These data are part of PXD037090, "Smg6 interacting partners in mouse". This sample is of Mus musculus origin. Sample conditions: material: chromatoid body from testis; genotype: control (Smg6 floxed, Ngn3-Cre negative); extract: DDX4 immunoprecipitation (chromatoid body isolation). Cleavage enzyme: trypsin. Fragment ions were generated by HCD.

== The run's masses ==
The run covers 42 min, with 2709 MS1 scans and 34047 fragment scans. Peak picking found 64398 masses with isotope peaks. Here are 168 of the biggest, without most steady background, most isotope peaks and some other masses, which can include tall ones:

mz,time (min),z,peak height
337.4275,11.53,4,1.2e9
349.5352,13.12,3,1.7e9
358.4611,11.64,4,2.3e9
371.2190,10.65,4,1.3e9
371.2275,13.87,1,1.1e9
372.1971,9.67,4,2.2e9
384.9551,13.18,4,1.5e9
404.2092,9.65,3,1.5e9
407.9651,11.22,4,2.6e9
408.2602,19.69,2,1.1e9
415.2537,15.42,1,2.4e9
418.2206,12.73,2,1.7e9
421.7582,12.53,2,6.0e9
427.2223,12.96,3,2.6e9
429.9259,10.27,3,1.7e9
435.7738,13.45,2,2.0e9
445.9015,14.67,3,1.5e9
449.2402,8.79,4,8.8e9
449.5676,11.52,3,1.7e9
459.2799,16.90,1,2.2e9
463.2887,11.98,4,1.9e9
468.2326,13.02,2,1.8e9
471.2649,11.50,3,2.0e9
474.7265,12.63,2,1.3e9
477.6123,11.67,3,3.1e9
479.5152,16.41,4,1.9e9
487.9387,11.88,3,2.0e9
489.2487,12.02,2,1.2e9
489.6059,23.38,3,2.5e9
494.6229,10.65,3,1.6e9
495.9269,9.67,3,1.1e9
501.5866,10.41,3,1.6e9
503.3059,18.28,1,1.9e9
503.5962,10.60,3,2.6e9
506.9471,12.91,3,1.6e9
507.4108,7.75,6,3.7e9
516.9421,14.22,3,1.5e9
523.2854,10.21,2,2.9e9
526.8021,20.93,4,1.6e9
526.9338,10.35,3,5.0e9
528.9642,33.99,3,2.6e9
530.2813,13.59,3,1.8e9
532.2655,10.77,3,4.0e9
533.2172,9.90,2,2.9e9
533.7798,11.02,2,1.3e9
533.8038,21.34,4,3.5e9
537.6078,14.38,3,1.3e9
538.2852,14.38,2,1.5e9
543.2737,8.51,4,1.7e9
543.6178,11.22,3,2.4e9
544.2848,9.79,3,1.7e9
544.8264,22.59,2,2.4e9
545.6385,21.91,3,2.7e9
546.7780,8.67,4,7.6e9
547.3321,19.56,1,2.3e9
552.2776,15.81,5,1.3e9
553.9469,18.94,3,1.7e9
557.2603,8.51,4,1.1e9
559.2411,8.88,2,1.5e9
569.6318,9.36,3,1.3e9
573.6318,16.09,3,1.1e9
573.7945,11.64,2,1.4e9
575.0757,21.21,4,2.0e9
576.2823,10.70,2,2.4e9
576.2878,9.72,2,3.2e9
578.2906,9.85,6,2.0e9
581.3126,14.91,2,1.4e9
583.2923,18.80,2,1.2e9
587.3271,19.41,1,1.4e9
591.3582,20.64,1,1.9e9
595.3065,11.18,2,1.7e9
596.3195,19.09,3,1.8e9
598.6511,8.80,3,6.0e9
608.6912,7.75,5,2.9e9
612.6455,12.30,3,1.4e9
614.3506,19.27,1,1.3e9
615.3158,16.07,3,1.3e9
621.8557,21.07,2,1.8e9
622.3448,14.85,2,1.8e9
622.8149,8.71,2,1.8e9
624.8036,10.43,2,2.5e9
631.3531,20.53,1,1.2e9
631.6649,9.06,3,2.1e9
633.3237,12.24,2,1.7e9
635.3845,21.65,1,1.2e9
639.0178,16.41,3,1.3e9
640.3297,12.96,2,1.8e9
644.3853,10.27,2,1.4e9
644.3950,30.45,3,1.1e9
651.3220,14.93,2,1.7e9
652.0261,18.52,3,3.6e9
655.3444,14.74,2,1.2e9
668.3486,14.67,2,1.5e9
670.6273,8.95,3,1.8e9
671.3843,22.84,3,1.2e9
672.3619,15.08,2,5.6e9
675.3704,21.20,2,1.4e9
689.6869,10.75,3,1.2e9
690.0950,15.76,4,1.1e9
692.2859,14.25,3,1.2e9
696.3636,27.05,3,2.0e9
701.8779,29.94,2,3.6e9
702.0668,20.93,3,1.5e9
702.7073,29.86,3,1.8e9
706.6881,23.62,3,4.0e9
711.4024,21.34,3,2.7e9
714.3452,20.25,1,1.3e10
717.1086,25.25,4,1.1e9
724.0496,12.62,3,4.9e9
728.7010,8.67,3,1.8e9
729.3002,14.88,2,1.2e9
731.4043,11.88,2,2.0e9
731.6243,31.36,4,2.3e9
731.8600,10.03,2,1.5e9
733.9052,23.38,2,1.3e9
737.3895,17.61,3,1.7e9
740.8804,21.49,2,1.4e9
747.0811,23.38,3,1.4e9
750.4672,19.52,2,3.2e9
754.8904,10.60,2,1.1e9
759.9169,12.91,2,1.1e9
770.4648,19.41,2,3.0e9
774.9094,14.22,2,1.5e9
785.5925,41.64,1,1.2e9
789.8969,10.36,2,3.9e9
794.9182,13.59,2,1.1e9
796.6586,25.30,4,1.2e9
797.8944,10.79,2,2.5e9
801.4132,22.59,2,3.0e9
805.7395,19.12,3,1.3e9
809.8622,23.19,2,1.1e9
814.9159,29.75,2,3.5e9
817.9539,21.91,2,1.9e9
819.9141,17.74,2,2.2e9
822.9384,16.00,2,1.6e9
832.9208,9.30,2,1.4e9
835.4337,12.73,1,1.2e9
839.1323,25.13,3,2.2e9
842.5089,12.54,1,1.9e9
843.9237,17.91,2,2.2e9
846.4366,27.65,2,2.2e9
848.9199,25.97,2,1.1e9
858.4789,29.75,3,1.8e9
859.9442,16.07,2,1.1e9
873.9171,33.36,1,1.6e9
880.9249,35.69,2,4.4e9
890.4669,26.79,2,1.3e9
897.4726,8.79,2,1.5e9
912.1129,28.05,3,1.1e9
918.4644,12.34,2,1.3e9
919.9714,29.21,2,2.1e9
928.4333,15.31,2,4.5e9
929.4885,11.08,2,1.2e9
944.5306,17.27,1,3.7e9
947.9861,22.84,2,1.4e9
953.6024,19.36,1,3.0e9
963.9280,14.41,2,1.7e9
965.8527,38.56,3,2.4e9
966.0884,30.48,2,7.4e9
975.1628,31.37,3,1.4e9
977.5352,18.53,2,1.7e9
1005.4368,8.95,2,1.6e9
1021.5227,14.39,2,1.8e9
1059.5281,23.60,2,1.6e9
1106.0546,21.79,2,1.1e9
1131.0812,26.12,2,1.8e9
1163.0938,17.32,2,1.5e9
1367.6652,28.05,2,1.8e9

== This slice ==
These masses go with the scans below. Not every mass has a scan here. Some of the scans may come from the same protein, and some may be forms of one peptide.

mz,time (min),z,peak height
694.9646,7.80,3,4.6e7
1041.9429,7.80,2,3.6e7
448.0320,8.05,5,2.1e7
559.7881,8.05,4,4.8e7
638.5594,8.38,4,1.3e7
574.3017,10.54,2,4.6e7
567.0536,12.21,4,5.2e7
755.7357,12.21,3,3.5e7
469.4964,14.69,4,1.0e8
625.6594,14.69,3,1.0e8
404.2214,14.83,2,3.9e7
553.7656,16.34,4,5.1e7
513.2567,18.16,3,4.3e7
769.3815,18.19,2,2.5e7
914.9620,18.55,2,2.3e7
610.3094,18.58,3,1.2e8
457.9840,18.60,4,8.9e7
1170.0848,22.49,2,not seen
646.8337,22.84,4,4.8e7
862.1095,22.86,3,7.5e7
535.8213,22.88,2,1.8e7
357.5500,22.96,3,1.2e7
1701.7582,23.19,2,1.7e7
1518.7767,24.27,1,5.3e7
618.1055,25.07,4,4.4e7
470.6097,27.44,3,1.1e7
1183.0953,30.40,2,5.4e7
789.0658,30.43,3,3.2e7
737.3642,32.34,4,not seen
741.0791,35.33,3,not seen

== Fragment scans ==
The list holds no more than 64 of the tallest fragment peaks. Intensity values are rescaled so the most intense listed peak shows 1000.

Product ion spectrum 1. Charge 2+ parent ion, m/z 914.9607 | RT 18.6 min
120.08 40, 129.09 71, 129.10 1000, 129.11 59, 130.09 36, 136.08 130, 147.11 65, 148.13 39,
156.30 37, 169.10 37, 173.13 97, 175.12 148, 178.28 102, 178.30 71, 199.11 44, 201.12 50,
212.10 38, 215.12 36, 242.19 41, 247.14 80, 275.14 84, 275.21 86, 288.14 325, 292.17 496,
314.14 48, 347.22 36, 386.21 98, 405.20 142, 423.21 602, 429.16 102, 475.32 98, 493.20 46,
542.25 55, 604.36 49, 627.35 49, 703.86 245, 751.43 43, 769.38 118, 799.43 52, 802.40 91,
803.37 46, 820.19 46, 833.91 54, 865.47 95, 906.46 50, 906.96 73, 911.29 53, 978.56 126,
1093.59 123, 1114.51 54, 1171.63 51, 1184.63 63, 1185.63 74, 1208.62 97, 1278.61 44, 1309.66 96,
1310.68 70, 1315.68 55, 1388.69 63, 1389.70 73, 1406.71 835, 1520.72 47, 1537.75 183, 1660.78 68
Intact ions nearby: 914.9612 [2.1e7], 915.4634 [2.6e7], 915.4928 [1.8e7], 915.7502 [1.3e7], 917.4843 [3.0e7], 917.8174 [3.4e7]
Top candidate: YKMPTDDINFESLKK
Confidence: high, 99%
Other possibilities: none close
What each peak is:
147.11,y1
275.21,y2
475.32,y4
604.36,y5
751.43,y6
865.47,y7
978.56,y8
1093.59,y9
1208.62,y10
1309.66,y11
1406.71,y12
703.86,y12++
1537.75,y13
769.38,y13++
292.17,b2
423.21,b3
129.10,y1-H2O
130.09,y1-NH3
1389.70,y12-NH3
1520.72,y13-NH3
275.14,b2-NH3
405.20,b3-H2O
173.13,int(SL-CO)
199.11,int(PT)
201.12,int(SL)
242.19,int(LK)
314.14,int(PTD)
429.16,int(PTDD)
120.08,imm F
136.08,imm Y

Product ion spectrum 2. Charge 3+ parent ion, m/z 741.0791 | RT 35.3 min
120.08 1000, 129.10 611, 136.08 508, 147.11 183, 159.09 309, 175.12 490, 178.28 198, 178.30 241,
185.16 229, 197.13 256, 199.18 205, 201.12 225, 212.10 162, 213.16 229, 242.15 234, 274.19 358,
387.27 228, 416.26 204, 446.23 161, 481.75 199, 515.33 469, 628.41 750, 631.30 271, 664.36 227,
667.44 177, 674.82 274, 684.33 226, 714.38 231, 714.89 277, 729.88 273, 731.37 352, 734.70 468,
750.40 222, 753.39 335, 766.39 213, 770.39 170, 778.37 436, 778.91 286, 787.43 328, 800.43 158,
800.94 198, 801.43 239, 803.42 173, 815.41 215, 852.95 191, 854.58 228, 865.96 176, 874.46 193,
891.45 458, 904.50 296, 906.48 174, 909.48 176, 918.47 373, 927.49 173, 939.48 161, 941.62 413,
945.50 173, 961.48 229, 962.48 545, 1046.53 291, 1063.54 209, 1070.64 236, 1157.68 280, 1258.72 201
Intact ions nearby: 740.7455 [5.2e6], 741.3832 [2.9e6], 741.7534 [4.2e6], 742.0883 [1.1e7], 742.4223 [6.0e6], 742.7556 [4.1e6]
Top candidate: MRQSGAFLATSESLILQLVR isolated at M+1
Confidence: high, 99%
Other possibilities: none close
What each peak is:
175.12,y1
274.19,y2
387.27,y3
515.33,y4
628.41,y5
854.58,y7
941.62,y8
1070.64,y9
1157.68,y10
1258.72,y11
631.30,b6
778.37,b7
891.45,b8
446.23,b8++
962.48,b9
481.75,b9++
1063.54,b10
674.82,b13-H2O++
731.37,b14-H2O++
185.16,int(LV-CO)
201.12,int(SL)
213.16,int(LV)
242.15,int(LQ)
120.08,imm F

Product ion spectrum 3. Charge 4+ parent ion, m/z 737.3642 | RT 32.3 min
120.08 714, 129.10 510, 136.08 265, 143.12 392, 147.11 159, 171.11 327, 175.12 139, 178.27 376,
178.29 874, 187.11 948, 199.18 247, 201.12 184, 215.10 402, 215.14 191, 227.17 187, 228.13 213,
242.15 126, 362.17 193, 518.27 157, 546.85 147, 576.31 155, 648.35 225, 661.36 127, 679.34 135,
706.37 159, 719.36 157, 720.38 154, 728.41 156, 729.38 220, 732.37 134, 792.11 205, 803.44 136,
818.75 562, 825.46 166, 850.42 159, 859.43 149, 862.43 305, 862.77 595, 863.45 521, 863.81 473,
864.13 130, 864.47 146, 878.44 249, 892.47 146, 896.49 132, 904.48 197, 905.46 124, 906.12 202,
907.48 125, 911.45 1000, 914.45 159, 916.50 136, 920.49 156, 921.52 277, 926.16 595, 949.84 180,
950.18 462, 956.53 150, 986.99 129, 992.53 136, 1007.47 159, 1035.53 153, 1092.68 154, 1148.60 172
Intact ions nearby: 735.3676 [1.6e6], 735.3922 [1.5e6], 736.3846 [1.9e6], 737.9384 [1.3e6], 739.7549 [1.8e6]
Top candidate: DVFMGTIRDETSAIDFLMDKSNVVSR
Confidence: fairly high, 90%
Other possibilities: none close
What each peak is:
175.12,y1
661.36,y6
904.48,y8
1035.53,y9
518.27,y9++
1148.60,y10
648.35,y11++
818.75,y22+++
862.43,y23+++
911.45,y24+++
215.10,b2
362.17,b3
187.11,a2
120.08,imm F
862.77,y23+++ M+1

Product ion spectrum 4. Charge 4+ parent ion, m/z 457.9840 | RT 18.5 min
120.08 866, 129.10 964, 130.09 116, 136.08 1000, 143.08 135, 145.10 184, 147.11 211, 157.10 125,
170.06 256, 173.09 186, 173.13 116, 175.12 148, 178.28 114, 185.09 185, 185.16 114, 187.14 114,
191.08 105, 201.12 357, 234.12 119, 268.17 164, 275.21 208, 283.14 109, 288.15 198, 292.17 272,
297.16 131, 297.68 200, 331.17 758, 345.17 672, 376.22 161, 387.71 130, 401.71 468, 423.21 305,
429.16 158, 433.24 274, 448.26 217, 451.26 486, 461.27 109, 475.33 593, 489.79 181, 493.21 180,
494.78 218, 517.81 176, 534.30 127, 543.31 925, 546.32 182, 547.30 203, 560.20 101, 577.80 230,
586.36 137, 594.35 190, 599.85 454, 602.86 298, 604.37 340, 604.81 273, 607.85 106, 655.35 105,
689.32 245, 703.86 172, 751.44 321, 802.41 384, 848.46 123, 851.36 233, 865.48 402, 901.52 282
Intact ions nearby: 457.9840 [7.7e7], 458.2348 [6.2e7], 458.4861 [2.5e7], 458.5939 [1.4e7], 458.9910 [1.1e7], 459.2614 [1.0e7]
Same neutral mass as scan 1, in a different charge state and at about the same time. Shared peaks include that scan's b3, y1, y2, y4, y5, y6, y7 and y12++.
Top candidate: YKMPTDDINFESLKK
Confidence: high, 99%
Other possibilities: none close
What each peak is:
147.11,y1
275.21,y2
475.33,y4
604.37,y5
751.44,y6
376.22,y6++
865.48,y7
433.24,y7++
489.79,y8++
547.30,y9++
604.81,y10++
703.86,y12++
292.17,b2
423.21,b3
851.36,b7
129.10,y1-H2O
130.09,y1-NH3
586.36,y5-H2O
848.46,y7-NH3
429.16,int(PTDD)
120.08,imm F
136.08,imm Y

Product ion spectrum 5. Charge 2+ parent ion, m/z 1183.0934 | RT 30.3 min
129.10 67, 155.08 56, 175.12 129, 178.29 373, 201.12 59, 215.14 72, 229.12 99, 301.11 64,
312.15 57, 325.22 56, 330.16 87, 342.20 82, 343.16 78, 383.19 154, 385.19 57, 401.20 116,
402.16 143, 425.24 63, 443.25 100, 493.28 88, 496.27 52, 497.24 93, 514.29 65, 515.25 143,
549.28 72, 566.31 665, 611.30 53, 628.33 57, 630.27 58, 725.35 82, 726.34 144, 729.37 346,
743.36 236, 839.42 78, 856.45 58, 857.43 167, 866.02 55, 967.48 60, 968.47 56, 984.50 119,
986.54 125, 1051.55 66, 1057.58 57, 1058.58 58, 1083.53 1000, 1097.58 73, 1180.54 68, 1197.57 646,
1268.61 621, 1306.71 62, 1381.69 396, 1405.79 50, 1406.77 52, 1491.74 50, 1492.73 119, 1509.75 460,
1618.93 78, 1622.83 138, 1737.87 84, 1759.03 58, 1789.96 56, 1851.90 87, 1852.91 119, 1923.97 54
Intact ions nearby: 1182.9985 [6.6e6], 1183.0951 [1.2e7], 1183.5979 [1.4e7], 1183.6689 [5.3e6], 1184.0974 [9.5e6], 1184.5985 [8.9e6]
Top candidate: IDITANDIQLANPEQYPFFR
Confidence: high, 99%
Other possibilities: none close
What each peak is:
175.12,y1
566.31,y4
729.37,y5
857.43,y6
1083.53,y8
1197.57,y9
1268.61,y10
1381.69,y11
1509.75,y12
1622.83,y13
1737.87,y14
1851.90,y15
229.12,b2
342.20,b3
443.25,b4
514.29,b5
628.33,b6
743.36,b7
856.45,b8
984.50,b9
1097.58,b10
549.28,y4-NH3
968.47,y7-H2O
1180.54,y9-NH3
1492.73,y12-NH3
425.24,b4-H2O
611.30,b6-NH3
725.35,b7-H2O
726.34,b7-NH3
839.42,b8-NH3
967.48,b9-NH3
1491.74,b14-NH3
201.12,a2
215.14,int(IT)
301.11,int(AND)
312.15,int(DIT-H2O)
330.16,int(DIT)
343.16,int(NDI)
401.20,int(DITA)
402.16,int(TAND)
1852.91,y15 M+1

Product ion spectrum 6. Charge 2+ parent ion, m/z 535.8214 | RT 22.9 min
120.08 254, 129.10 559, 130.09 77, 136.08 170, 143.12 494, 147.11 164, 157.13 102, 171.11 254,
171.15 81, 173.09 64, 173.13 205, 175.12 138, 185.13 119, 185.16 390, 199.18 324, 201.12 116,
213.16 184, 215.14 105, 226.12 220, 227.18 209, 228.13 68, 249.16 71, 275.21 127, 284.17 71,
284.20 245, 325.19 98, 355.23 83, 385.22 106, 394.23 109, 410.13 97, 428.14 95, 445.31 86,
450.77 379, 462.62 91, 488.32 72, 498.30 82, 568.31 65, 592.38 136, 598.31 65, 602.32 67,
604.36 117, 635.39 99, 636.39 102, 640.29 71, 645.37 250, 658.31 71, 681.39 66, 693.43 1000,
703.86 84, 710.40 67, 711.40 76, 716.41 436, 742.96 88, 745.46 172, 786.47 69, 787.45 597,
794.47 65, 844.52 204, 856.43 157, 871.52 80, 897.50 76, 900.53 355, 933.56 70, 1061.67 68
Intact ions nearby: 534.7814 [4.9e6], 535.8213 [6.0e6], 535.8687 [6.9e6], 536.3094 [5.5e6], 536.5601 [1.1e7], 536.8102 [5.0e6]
Top candidate: GILAAFLTHK
Confidence: high, 99%
Other possibilities: none close
What each peak is:
147.11,y1
284.17,y2
385.22,y3
498.30,y4
645.37,y5
716.41,y6
787.45,y7
394.23,y7++
900.53,y8
450.77,y8++
171.11,b2
284.20,b3
355.23,b4
129.10,y1-H2O
130.09,y1-NH3
143.12,a2
120.08,imm F

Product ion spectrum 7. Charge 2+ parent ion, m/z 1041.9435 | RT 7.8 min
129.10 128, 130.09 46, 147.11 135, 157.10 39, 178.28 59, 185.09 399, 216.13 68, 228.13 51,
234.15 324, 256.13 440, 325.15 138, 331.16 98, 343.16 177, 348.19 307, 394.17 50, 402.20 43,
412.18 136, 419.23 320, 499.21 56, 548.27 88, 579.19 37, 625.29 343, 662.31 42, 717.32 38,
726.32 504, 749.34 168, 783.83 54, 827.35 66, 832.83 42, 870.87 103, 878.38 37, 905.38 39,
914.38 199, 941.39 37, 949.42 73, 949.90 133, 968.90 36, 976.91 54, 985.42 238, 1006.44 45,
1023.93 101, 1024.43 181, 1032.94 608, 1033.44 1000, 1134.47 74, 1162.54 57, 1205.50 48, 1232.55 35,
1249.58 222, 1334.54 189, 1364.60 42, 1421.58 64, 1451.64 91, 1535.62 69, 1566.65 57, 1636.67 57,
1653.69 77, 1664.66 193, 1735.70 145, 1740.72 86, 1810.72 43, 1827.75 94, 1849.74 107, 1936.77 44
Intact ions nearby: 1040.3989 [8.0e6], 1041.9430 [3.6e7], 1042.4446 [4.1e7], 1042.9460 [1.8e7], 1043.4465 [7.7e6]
Top candidate: [Acetyl]-AAASSSDSDSGRAESNEANSK
Confidence: high, 99%
Other possibilities: none close
What each peak is:
147.11,y1
234.15,y2
348.19,y3
419.23,y4
548.27,y5
662.31,y6
749.34,y7
878.38,y8
949.42,y9
1162.54,y11
1249.58,y12
625.29,y12++
1364.60,y13
1451.64,y14
726.32,y14++
1566.65,y15
783.83,y15++
1653.69,y16
827.35,y16++
1740.72,y17
870.87,y17++
1827.75,y18
914.38,y18++
949.90,y19++
985.42,y20++
185.09,b2
256.13,b3
343.16,b4
1134.47,b12
1205.50,b13
1334.54,b14
1421.58,b15
1535.62,b16
1664.66,b17
832.83,b17++
1735.70,b18
1849.74,b19
1936.77,b20
968.90,b20++
129.10,y1-H2O
130.09,y1-NH3
216.13,y2-H2O
331.16,y3-NH3
402.20,y4-NH3
1232.55,y12-NH3
717.32,y14-H2O++
1636.67,y16-NH3
1810.72,y18-NH3
905.38,y18-H2O++
941.39,y19-NH3++
976.91,y20-NH3++
325.15,b4-H2O
412.18,b5-H2O
499.21,b6-H2O
157.10,a2
228.13,a3
1032.94,precursor-H2O++
1033.44,precursor-NH3++

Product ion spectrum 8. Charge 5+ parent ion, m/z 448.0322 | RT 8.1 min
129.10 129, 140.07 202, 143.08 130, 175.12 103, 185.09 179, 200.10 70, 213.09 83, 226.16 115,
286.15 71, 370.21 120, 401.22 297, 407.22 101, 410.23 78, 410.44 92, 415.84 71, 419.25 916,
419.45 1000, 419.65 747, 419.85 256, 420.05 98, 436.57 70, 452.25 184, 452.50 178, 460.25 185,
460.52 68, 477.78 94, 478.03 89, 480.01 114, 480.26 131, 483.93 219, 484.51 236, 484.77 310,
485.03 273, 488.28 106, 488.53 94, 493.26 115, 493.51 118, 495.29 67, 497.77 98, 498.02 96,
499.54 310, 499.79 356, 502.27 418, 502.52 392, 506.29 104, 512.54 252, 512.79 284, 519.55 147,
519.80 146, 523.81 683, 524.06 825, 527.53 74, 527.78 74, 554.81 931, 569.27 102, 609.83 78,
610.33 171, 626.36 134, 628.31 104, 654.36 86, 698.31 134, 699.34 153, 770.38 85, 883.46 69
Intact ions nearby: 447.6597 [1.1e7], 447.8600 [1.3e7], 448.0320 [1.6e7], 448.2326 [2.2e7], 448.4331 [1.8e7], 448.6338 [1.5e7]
Top candidate: ETAEREAAAAQPKEQPKPER
Confidence: fairly high, 90%
Other possibilities: none close
What each peak is:
175.12,y1
401.22,y3
626.36,y5
883.46,y7
506.29,y8++
554.81,y9++
370.21,y9+++
654.36,y11++
436.57,y11+++
460.25,y12+++
483.93,y13+++
286.15,y2-H2O
497.77,y8-NH3++
609.83,y10-H2O++
610.33,y10-NH3++
213.09,b2-H2O
569.27,b5-H2O
698.31,b6-H2O

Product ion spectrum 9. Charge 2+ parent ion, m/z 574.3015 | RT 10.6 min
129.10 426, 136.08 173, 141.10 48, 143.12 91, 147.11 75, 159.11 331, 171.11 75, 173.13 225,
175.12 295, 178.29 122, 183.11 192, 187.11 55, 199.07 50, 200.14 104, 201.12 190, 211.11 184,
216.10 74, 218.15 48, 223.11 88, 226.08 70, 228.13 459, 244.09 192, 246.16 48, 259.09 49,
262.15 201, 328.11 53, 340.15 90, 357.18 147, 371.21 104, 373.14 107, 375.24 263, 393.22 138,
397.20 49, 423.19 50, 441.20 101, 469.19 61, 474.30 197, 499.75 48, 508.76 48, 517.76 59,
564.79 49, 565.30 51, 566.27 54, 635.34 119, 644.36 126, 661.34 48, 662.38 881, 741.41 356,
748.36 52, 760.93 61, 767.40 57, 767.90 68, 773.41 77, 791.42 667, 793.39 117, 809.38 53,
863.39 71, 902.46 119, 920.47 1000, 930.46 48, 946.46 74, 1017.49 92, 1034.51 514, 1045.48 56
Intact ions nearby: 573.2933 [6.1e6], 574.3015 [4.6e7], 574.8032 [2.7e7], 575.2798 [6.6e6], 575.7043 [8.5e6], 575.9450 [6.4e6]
Top candidate: INEESTVISR
Confidence: high, 99%
Other possibilities: none close
What each peak is:
175.12,y1
262.15,y2
375.24,y3
474.30,y4
662.38,y6
791.42,y7
920.47,y8
1034.51,y9
517.76,y9++
228.13,b2
357.18,b3
773.41,y7-H2O
902.46,y8-H2O
1017.49,y9-NH3
508.76,y9-H2O++
211.11,b2-NH3
340.15,b3-NH3
469.19,b4-NH3
200.14,a2
565.30,precursor-H2O++
173.13,int(TV-CO)
183.11,int(TV-H2O)
201.12,int(TV)
216.10,int(NE-CO)
226.08,int(NE-H2O)
244.09,int(NE)
259.09,int(EE)
373.14,int(NEE)

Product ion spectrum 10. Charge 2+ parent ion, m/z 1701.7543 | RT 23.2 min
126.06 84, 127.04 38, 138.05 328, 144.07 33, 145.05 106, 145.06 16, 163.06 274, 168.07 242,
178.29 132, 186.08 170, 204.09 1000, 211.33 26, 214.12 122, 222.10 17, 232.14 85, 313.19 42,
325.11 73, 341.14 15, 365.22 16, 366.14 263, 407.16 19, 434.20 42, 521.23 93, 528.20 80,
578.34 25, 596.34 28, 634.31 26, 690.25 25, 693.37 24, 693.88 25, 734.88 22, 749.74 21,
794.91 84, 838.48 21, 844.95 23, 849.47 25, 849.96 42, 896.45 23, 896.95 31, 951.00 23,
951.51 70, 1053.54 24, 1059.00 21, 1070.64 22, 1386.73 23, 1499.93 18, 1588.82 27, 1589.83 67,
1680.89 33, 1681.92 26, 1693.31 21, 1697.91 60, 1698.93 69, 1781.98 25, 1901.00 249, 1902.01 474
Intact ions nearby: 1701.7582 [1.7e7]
Top candidate: VNVPSVQILN[Glycan:HexNAc2Hex8]LSSDGR isolated at M+2
Confidence: fairly high, 90%
Other possibilities: none close
What each peak is:
232.14,y2
434.20,y4
521.23,y5
634.31,y6
693.37,y13++
214.12,b2
313.19,b3
596.34,b6
138.05,oxonium HexNAc fragment
144.07,oxonium HexNAc fragment
168.07,oxonium HexNAc-2H2O
186.08,oxonium HexNAc-H2O
204.09,oxonium HexNAc
366.14,oxonium HexHexNAc
528.20,oxonium Hex2HexNAc
849.47,Y0++
951.00,Y1++
1697.91,Y0
1901.00,Y1
693.88,y13++ M+1
951.51,Y1++ M+1
1902.01,Y1 M+1

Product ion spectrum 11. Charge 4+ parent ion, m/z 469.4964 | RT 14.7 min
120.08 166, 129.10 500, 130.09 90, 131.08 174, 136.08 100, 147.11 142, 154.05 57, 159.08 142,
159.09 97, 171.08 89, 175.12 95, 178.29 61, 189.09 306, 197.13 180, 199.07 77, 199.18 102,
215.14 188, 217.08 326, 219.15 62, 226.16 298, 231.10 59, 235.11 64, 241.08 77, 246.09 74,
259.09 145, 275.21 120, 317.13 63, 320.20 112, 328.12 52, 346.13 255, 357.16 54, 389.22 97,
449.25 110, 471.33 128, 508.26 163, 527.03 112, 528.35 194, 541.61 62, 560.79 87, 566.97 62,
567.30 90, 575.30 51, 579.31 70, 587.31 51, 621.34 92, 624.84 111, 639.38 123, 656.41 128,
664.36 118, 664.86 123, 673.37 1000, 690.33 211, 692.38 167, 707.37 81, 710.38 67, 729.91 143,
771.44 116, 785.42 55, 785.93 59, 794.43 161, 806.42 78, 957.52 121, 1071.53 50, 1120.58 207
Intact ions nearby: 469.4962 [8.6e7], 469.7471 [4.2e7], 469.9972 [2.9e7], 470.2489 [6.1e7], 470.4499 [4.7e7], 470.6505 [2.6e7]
Top candidate: ASEEIPKYWDQGPVKK
Confidence: high, 99%
Other possibilities: none close
What each peak is:
147.11,y1
275.21,y2
471.33,y4
528.35,y5
656.41,y6
771.44,y7
957.52,y8
1120.58,y9
560.79,y9++
624.84,y10++
673.37,y11++
449.25,y11+++
729.91,y12++
794.43,y13++
159.08,b2
129.10,y1-H2O
130.09,y1-NH3
639.38,y6-NH3
320.20,y6-NH3++
664.36,y11-H2O++
664.86,y11-NH3++
785.42,y13-H2O++
785.93,y13-NH3++
131.08,a2
189.09,int(SE-CO)
197.13,int(PV)
199.07,int(SE-H2O)
217.08,int(SE)
226.16,int(PK)
231.10,int(EE-CO)
241.08,int(EE-H2O)
259.09,int(EE)
328.12,int(SEE-H2O)
346.13,int(SEE)
389.22,int(PKY)
575.30,int(PKYW)
690.33,int(PKYWD)
136.08,imm Y
159.09,imm W

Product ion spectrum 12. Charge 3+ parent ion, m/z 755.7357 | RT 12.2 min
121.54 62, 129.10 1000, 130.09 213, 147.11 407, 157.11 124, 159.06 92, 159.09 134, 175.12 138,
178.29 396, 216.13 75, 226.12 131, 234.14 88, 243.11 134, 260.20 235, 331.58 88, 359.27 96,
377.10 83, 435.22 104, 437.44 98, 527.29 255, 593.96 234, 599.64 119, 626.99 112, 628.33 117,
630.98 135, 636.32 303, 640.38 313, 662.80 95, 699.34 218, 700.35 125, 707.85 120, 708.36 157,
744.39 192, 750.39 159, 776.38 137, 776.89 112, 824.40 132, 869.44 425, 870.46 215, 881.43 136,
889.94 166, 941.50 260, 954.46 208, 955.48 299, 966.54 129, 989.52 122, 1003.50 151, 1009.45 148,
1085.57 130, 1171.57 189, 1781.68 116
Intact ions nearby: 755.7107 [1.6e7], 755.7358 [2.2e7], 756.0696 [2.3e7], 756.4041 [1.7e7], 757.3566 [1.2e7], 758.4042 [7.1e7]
Top candidate: RQELINDSTNKDHLNQVIK
Confidence: high, 99%
Other possibilities: none close
What each peak is:
147.11,y1
260.20,y2
359.27,y3
966.54,y8
527.29,b4
640.38,b5
869.44,b7
435.22,b7++
1171.57,b10
707.85,b12++
776.38,b13++
889.94,b15++
1003.50,b17++
129.10,y1-H2O
130.09,y1-NH3
699.34,b12-NH3++
824.40,b14-NH3++
881.43,b15-NH3++
708.36,b12++ M+1

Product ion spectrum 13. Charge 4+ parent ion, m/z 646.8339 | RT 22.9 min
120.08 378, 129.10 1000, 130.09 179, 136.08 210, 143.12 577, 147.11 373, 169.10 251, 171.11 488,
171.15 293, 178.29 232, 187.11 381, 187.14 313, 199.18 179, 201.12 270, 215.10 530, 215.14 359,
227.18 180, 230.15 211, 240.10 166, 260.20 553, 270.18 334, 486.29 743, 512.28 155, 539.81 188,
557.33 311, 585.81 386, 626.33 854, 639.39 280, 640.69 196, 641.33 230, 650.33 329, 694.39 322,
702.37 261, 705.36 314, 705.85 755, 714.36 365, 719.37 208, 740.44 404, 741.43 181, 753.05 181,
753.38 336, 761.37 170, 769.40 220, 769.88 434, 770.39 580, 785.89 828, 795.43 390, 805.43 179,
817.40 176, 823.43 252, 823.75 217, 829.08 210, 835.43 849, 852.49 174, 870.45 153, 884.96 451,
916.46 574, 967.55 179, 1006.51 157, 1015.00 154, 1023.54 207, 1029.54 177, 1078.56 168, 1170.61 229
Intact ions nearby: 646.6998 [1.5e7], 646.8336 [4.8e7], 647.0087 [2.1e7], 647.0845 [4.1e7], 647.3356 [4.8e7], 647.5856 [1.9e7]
Top candidate: VDITKETELQQEFDITHAPELK
Confidence: high, 99%
Other possibilities: none close
What each peak is:
147.11,y1
260.20,y2
486.29,y4
694.39,y6
795.43,y7
1023.54,y9
512.28,y9++
1170.61,y10
585.81,y10++
650.33,y11++
714.36,y12++
719.37,y18+++
753.05,y19+++
829.08,y21+++
215.10,b2
557.33,b5
916.46,b8
1029.54,b9
129.10,y1-H2O
130.09,y1-NH3
1006.51,y9-NH3
705.36,y12-H2O++
705.85,y12-NH3++
769.88,y13-NH3++
770.39,b7-NH3
187.11,a2
169.10,int(AP)
187.14,int(IT-CO)
215.14,int(IT)
230.15,int(TK)
120.08,imm F
753.38,y19+++ M+1

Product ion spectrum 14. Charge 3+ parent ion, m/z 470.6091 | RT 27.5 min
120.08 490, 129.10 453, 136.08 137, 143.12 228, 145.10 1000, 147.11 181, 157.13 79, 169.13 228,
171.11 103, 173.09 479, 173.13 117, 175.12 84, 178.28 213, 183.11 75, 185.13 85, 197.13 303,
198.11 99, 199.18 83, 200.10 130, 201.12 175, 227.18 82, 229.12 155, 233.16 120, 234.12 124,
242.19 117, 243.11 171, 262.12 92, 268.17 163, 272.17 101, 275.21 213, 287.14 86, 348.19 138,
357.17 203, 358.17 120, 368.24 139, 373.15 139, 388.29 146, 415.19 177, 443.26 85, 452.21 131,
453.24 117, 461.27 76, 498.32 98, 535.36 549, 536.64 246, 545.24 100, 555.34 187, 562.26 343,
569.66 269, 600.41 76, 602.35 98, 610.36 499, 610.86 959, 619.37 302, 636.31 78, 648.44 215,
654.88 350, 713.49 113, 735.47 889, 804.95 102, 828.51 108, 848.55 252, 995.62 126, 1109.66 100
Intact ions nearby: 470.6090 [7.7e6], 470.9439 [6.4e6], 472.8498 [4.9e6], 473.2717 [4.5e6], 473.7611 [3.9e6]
Top candidate: TAQNFLSIFLKK
Confidence: high, 99%
Other possibilities: none close
What each peak is:
147.11,y1
275.21,y2
388.29,y3
535.36,y4
648.44,y5
735.47,y6
368.24,y6++
848.55,y7
995.62,y8
498.32,y8++
1109.66,y9
555.34,y9++
619.37,y10++
654.88,y11++
173.09,b2
415.19,b4
562.26,b5
129.10,y1-H2O
610.36,y10-H2O++
610.86,y10-NH3++
545.24,b5-NH3
145.10,a2
173.13,int(LS-CO)
183.11,int(LS-H2O)
200.10,int(AQ)
201.12,int(LS)
234.12,int(NF-CO)
242.19,int(LK)
243.11,int(QN)
262.12,int(NF)
348.19,int(FLS)
461.27,int(FLSI)
120.08,imm F

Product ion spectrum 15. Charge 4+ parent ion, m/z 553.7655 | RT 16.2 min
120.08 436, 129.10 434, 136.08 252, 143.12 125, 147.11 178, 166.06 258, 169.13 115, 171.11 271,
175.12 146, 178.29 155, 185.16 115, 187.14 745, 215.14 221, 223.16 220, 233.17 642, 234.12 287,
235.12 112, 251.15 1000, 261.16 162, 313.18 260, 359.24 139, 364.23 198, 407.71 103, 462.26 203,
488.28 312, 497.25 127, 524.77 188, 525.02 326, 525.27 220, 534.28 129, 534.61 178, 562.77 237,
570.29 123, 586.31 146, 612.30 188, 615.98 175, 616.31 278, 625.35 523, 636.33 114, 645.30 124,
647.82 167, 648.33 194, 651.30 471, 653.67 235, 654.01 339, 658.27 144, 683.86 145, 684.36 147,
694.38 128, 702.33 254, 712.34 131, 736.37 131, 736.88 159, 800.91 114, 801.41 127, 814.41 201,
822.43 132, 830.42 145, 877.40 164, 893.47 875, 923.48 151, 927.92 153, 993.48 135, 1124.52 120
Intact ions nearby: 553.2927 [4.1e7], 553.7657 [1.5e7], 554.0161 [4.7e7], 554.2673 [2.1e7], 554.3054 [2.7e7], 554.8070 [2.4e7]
Top candidate: LFPTDSQEAVMYKGEHTMK
Confidence: high, 99%
Other possibilities: none close
What each peak is:
147.11,y1
645.30,y5
702.33,y6
830.42,y7
993.48,y8
497.25,y8++
1124.52,y9
562.77,y9++
612.30,y10++
647.82,y11++
712.34,y12++
877.40,y15++
927.92,y16++
651.30,y17+++
261.16,b2
129.10,y1-H2O
233.17,a2
658.27,int(PTDSQE)
120.08,imm F
136.08,imm Y
648.33,y11++ M+1

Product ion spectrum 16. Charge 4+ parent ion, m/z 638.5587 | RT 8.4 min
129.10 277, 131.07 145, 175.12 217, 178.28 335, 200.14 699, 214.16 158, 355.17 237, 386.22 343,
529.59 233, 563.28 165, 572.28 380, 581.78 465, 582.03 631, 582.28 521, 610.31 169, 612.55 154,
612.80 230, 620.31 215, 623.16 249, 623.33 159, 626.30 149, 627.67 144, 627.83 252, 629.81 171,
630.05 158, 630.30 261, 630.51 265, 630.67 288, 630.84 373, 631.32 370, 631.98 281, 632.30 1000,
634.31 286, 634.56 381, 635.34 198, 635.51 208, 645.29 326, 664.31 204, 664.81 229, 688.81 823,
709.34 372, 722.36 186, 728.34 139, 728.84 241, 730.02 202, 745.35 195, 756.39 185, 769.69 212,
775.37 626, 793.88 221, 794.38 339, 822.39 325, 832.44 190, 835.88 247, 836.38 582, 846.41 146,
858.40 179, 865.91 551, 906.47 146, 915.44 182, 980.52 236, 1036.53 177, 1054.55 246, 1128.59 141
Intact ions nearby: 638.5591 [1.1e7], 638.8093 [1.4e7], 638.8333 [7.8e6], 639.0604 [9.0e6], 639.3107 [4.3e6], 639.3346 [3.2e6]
Top candidate: NIHDNKVSGPLSGNSANHHADNPR
Confidence: high, 99%
Other possibilities: none close
What each peak is:
175.12,y1
386.22,y3
572.28,y5
709.34,y6
355.17,y6++
846.41,y7
645.29,y12++
688.81,y13++
745.35,y14++
793.88,y15++
529.59,y15+++
822.39,y16++
865.91,y17++
915.44,y18++
775.37,y22+++
581.78,y22++++
722.36,b6
200.14,a2
634.31,precursor-NH3++++
582.03,y22++++ M+1
582.28,y22++++ M+2
634.56,precursor-NH3++++ M+1
794.38,y15++ M+1

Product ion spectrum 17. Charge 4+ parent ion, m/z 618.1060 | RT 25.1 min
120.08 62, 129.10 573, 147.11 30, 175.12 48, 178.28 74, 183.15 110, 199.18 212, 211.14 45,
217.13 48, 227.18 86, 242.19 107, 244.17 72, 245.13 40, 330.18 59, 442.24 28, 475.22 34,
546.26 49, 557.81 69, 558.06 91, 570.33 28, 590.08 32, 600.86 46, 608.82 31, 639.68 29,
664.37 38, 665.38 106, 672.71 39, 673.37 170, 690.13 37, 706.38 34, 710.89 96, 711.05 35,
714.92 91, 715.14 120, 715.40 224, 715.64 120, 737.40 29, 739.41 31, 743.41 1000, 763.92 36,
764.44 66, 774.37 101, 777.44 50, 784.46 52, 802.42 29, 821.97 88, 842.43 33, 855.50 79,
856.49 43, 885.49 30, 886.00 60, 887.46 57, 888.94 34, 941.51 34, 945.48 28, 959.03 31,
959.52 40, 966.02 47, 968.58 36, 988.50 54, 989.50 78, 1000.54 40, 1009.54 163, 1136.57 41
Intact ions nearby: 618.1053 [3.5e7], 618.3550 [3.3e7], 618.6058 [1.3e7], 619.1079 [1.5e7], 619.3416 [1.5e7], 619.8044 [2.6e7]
Top candidate: LKPISC[Carbamidomethyl]KDVVESTALVVWLRR
Confidence: high, 99%
Other possibilities: none close
What each peak is:
175.12,y1
600.86,y10++
665.38,y11++
714.92,y12++
764.44,y13++
821.97,y14++
886.00,y15++
966.02,y16++
1009.54,y17++
673.37,y17+++
711.05,y18+++
743.41,y19+++
557.81,y19++++
242.19,b2
1000.54,y17-H2O++
558.06,y19++++ M+1

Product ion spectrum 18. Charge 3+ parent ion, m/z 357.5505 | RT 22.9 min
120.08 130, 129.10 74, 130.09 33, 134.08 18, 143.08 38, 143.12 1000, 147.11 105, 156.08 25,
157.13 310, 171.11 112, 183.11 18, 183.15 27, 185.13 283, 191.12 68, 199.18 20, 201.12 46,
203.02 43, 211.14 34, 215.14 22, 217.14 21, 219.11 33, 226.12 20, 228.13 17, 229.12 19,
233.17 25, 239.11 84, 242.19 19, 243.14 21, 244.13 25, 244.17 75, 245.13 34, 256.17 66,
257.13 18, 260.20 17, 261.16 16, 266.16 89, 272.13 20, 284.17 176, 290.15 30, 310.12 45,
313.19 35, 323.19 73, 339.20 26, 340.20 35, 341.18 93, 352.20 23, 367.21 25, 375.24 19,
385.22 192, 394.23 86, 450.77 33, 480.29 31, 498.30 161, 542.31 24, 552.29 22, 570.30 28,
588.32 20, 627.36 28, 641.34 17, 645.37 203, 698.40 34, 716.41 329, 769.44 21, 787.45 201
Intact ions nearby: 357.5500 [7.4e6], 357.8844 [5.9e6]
The same neutral mass as scan 6, at another charge and at about the same time. The peaks in common include scan 6's y2, y3, y4, y5, y6, y7, y7++ and y8++.
Top candidate: GILAAFLTHK
Confidence: high, 99%
Other possibilities: none close
What each peak is:
147.11,y1
284.17,y2
385.22,y3
498.30,y4
645.37,y5
323.19,y5++
716.41,y6
787.45,y7
394.23,y7++
450.77,y8++
171.11,b2
129.10,y1-H2O
130.09,y1-NH3
266.16,y2-H2O
367.21,y3-H2O
480.29,y4-H2O
627.36,y5-H2O
698.40,y6-H2O
769.44,y7-H2O
143.12,a2
143.08,int(AA)
157.13,int(LA-CO)
185.13,int(LA)
191.12,int(AF-CO)
215.14,int(LT)
219.11,int(AF)
233.17,int(FL-CO)
239.11,int(TH)
256.17,int(LAA)
261.16,int(FL)
290.15,int(AAF)
352.20,int(LTH)
120.08,imm F

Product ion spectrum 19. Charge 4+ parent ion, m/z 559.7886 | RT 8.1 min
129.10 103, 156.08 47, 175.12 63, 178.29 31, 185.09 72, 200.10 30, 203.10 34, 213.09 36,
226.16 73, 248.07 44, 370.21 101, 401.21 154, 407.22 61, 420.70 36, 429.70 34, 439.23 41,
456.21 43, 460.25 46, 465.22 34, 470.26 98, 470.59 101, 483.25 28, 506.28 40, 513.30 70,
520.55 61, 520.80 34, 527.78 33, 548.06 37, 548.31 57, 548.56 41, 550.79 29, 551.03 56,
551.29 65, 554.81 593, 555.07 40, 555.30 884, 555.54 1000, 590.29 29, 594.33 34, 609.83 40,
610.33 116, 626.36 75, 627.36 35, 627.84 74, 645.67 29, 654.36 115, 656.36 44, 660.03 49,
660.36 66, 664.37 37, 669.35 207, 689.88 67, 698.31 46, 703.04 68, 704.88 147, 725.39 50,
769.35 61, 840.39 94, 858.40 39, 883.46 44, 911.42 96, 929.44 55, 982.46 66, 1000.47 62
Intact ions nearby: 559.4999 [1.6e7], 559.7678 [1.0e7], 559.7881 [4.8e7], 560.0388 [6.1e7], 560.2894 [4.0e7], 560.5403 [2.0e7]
The same neutral mass as scan 8, at another charge and at about the same time. Recurring here: scan 8's y3, y5, y7, y8++, y9++, y9+++, y11++ and y12+++.
Top candidate: ETAEREAAAAQPKEQPKPER
Confidence: high, 99%
Other possibilities: none close
What each peak is:
175.12,y1
401.21,y3
626.36,y5
883.46,y7
506.28,y8++
554.81,y9++
370.21,y9+++
654.36,y11++
689.88,y12++
460.25,y12+++
725.39,y13++
645.67,y17+++
669.35,y18+++
703.04,y19+++
858.40,b8
429.70,b8++
929.44,b9
465.22,b9++
1000.47,b10
609.83,y10-H2O++
610.33,y10-NH3++
213.09,b2-H2O
698.31,b6-H2O
769.35,b7-H2O
840.39,b8-H2O
420.70,b8-H2O++
911.42,b9-H2O
456.21,b9-H2O++
982.46,b10-H2O
203.10,a2
555.54,precursor-NH3++++
200.10,int(AQ)
226.16,int(PK)
483.25,int(QPKE)

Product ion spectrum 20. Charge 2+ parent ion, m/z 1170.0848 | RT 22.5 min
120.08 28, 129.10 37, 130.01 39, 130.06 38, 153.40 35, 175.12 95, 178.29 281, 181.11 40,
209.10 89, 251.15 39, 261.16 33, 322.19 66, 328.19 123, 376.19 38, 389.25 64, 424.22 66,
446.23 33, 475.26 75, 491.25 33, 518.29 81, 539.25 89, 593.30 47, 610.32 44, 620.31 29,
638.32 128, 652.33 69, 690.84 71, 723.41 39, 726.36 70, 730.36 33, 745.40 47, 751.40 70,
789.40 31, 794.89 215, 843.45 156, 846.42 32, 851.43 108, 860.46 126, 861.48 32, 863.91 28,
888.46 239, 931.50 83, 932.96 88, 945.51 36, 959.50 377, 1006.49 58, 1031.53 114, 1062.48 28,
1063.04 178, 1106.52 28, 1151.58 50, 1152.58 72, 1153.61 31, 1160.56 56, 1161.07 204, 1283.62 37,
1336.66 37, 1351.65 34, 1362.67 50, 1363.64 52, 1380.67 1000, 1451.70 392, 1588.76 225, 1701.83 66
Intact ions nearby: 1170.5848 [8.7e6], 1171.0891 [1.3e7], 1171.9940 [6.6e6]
Top candidate: VDLFYLHAPDHSTPVEETLR
Confidence: high, 99%
Other possibilities: none close
What each peak is:
175.12,y1
389.25,y3
518.29,y4
843.45,y7
1031.53,y9
1283.62,y11
1380.67,y12
690.84,y12++
1451.70,y13
726.36,y13++
1588.76,y14
794.89,y14++
1701.83,y15
851.43,y15++
932.96,y16++
1006.49,y17++
1063.04,y18++
328.19,b3
475.26,b4
638.32,b5
751.40,b6
888.46,b7
959.50,b8
1151.58,y10-NH3
1362.67,y12-H2O
1363.64,y12-NH3
620.31,b5-H2O
610.32,a5
723.41,a6
860.46,a7
931.50,a8
1161.07,precursor-H2O++
181.11,int(HA-CO)
209.10,int(HA)
251.15,int(LH)
261.16,int(LF)
322.19,int(LHA)
376.19,int(DLF)
424.22,int(LFY)
539.25,int(DLFY)
120.08,imm F
1152.58,y10-NH3 M+1

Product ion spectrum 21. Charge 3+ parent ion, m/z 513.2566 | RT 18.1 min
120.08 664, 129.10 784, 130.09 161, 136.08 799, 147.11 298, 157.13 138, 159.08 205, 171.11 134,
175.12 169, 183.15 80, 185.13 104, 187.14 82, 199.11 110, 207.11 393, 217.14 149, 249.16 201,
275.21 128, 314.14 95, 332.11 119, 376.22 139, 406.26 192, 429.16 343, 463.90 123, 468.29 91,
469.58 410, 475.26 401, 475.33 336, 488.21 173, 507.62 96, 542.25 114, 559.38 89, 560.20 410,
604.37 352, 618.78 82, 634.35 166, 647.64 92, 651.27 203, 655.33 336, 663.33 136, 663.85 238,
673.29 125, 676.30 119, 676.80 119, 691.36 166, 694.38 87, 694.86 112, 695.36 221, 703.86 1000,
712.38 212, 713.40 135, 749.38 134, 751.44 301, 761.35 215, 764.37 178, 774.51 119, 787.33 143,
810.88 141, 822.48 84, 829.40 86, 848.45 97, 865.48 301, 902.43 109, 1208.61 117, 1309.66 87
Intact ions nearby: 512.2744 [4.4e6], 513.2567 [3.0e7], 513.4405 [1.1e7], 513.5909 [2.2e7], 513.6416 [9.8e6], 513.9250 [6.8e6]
Against scan 1, this peptide measures about 291.16 Da lighter. Shared peaks include scan 1's y2, y4, y5, y6, y7, y10, y11 and y12++.
Top candidate: MPTDDINFESLKK
Confidence: high, 99%
Other possibilities: none close
What each peak is:
147.11,y1
275.21,y2
475.33,y4
604.37,y5
751.44,y6
376.22,y6++
865.48,y7
1208.61,y10
1309.66,y11
655.33,y11++
703.86,y12++
469.58,y12+++
560.20,b5
673.29,b6
787.33,b7
129.10,y1-H2O
130.09,y1-NH3
848.45,y7-NH3
694.86,y12-H2O++
314.14,int(PTD)
332.11,int(TDD)
429.16,int(PTDD)
542.25,int(PTDDI)
120.08,imm F

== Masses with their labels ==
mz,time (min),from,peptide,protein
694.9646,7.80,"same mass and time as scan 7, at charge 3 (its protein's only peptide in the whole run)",[Acetyl]-AAASSSDSDSGRAESNEANSK,Bbs1 (rests on one peptide)
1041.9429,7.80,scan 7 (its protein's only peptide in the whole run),[Acetyl]-AAASSSDSDSGRAESNEANSK,Bbs1 (rests on one peptide)
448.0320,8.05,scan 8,ETAEREAAAAQPKEQPKPER,Pdilt
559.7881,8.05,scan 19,ETAEREAAAAQPKEQPKPER,Pdilt
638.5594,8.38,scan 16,NIHDNKVSGPLSGNSANHHADNPR,Nipbl
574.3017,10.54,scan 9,INEESTVISR,Uggt2
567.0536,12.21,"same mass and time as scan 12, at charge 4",RQELINDSTNKDHLNQVIK,Pdilt
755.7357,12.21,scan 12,RQELINDSTNKDHLNQVIK,Pdilt
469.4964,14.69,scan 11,ASEEIPKYWDQGPVKK,Pdilt
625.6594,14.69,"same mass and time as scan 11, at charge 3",ASEEIPKYWDQGPVKK,Pdilt
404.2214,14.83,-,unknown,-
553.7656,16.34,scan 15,LFPTDSQEAVMYKGEHTMK,Pdilt
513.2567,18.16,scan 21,MPTDDINFESLKK,Pdilt
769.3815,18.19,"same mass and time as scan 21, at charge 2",MPTDDINFESLKK,Pdilt
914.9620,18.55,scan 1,YKMPTDDINFESLKK,Pdilt
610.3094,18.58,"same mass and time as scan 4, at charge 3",YKMPTDDINFESLKK,Pdilt
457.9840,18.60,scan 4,YKMPTDDINFESLKK,Pdilt
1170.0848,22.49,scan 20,VDLFYLHAPDHSTPVEETLR,Akr7a2
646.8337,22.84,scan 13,VDITKETELQQEFDITHAPELK,Pdilt
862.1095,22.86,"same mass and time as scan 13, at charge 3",VDITKETELQQEFDITHAPELK,Pdilt
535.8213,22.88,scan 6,GILAAFLTHK,Uggt2
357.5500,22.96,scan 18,GILAAFLTHK,Uggt2
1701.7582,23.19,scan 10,VNVPSVQILN[Glycan:HexNAc2Hex8]LSSDGR isolated at M+2,Pdilt
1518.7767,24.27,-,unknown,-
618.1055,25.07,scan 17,LKPISC[Carbamidomethyl]KDVVESTALVVWLRR,Pdilt
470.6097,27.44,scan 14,TAQNFLSIFLKK,Nipbl
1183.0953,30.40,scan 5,IDITANDIQLANPEQYPFFR,Pdilt
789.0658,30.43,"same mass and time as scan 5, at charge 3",IDITANDIQLANPEQYPFFR,Pdilt
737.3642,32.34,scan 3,DVFMGTIRDETSAIDFLMDKSNVVSR,Uggt2
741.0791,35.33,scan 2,MRQSGAFLATSESLILQLVR isolated at M+1,Isoc2a

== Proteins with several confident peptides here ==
- Scans 1, 4, 5, 8, 10, 11, 12, 13, 15, 17, 19 and 21: 10 peptides of Protein disulfide-isomerase-like protein of the testis (Pdilt, Q9DAN1). These scans cover residues 98-119, 127-147, 230-248, 328-358, 373-388, 442-480 and 561-580 of its 588 residues.
- Scans 3, 6, 9 and 18: 3 peptides of UDP-glucose:glycoprotein glucosyltransferase 1 (Uggt2, E9Q4X2). These scans cover residues 646-671 and 772-791 of its 1504 residues.
- Scans 14 and 16: 2 peptides of Nipped-B-like protein (Nipbl, Q6KCD5). These scans cover residues 217-240 and 1531-1542 of its 2798 residues.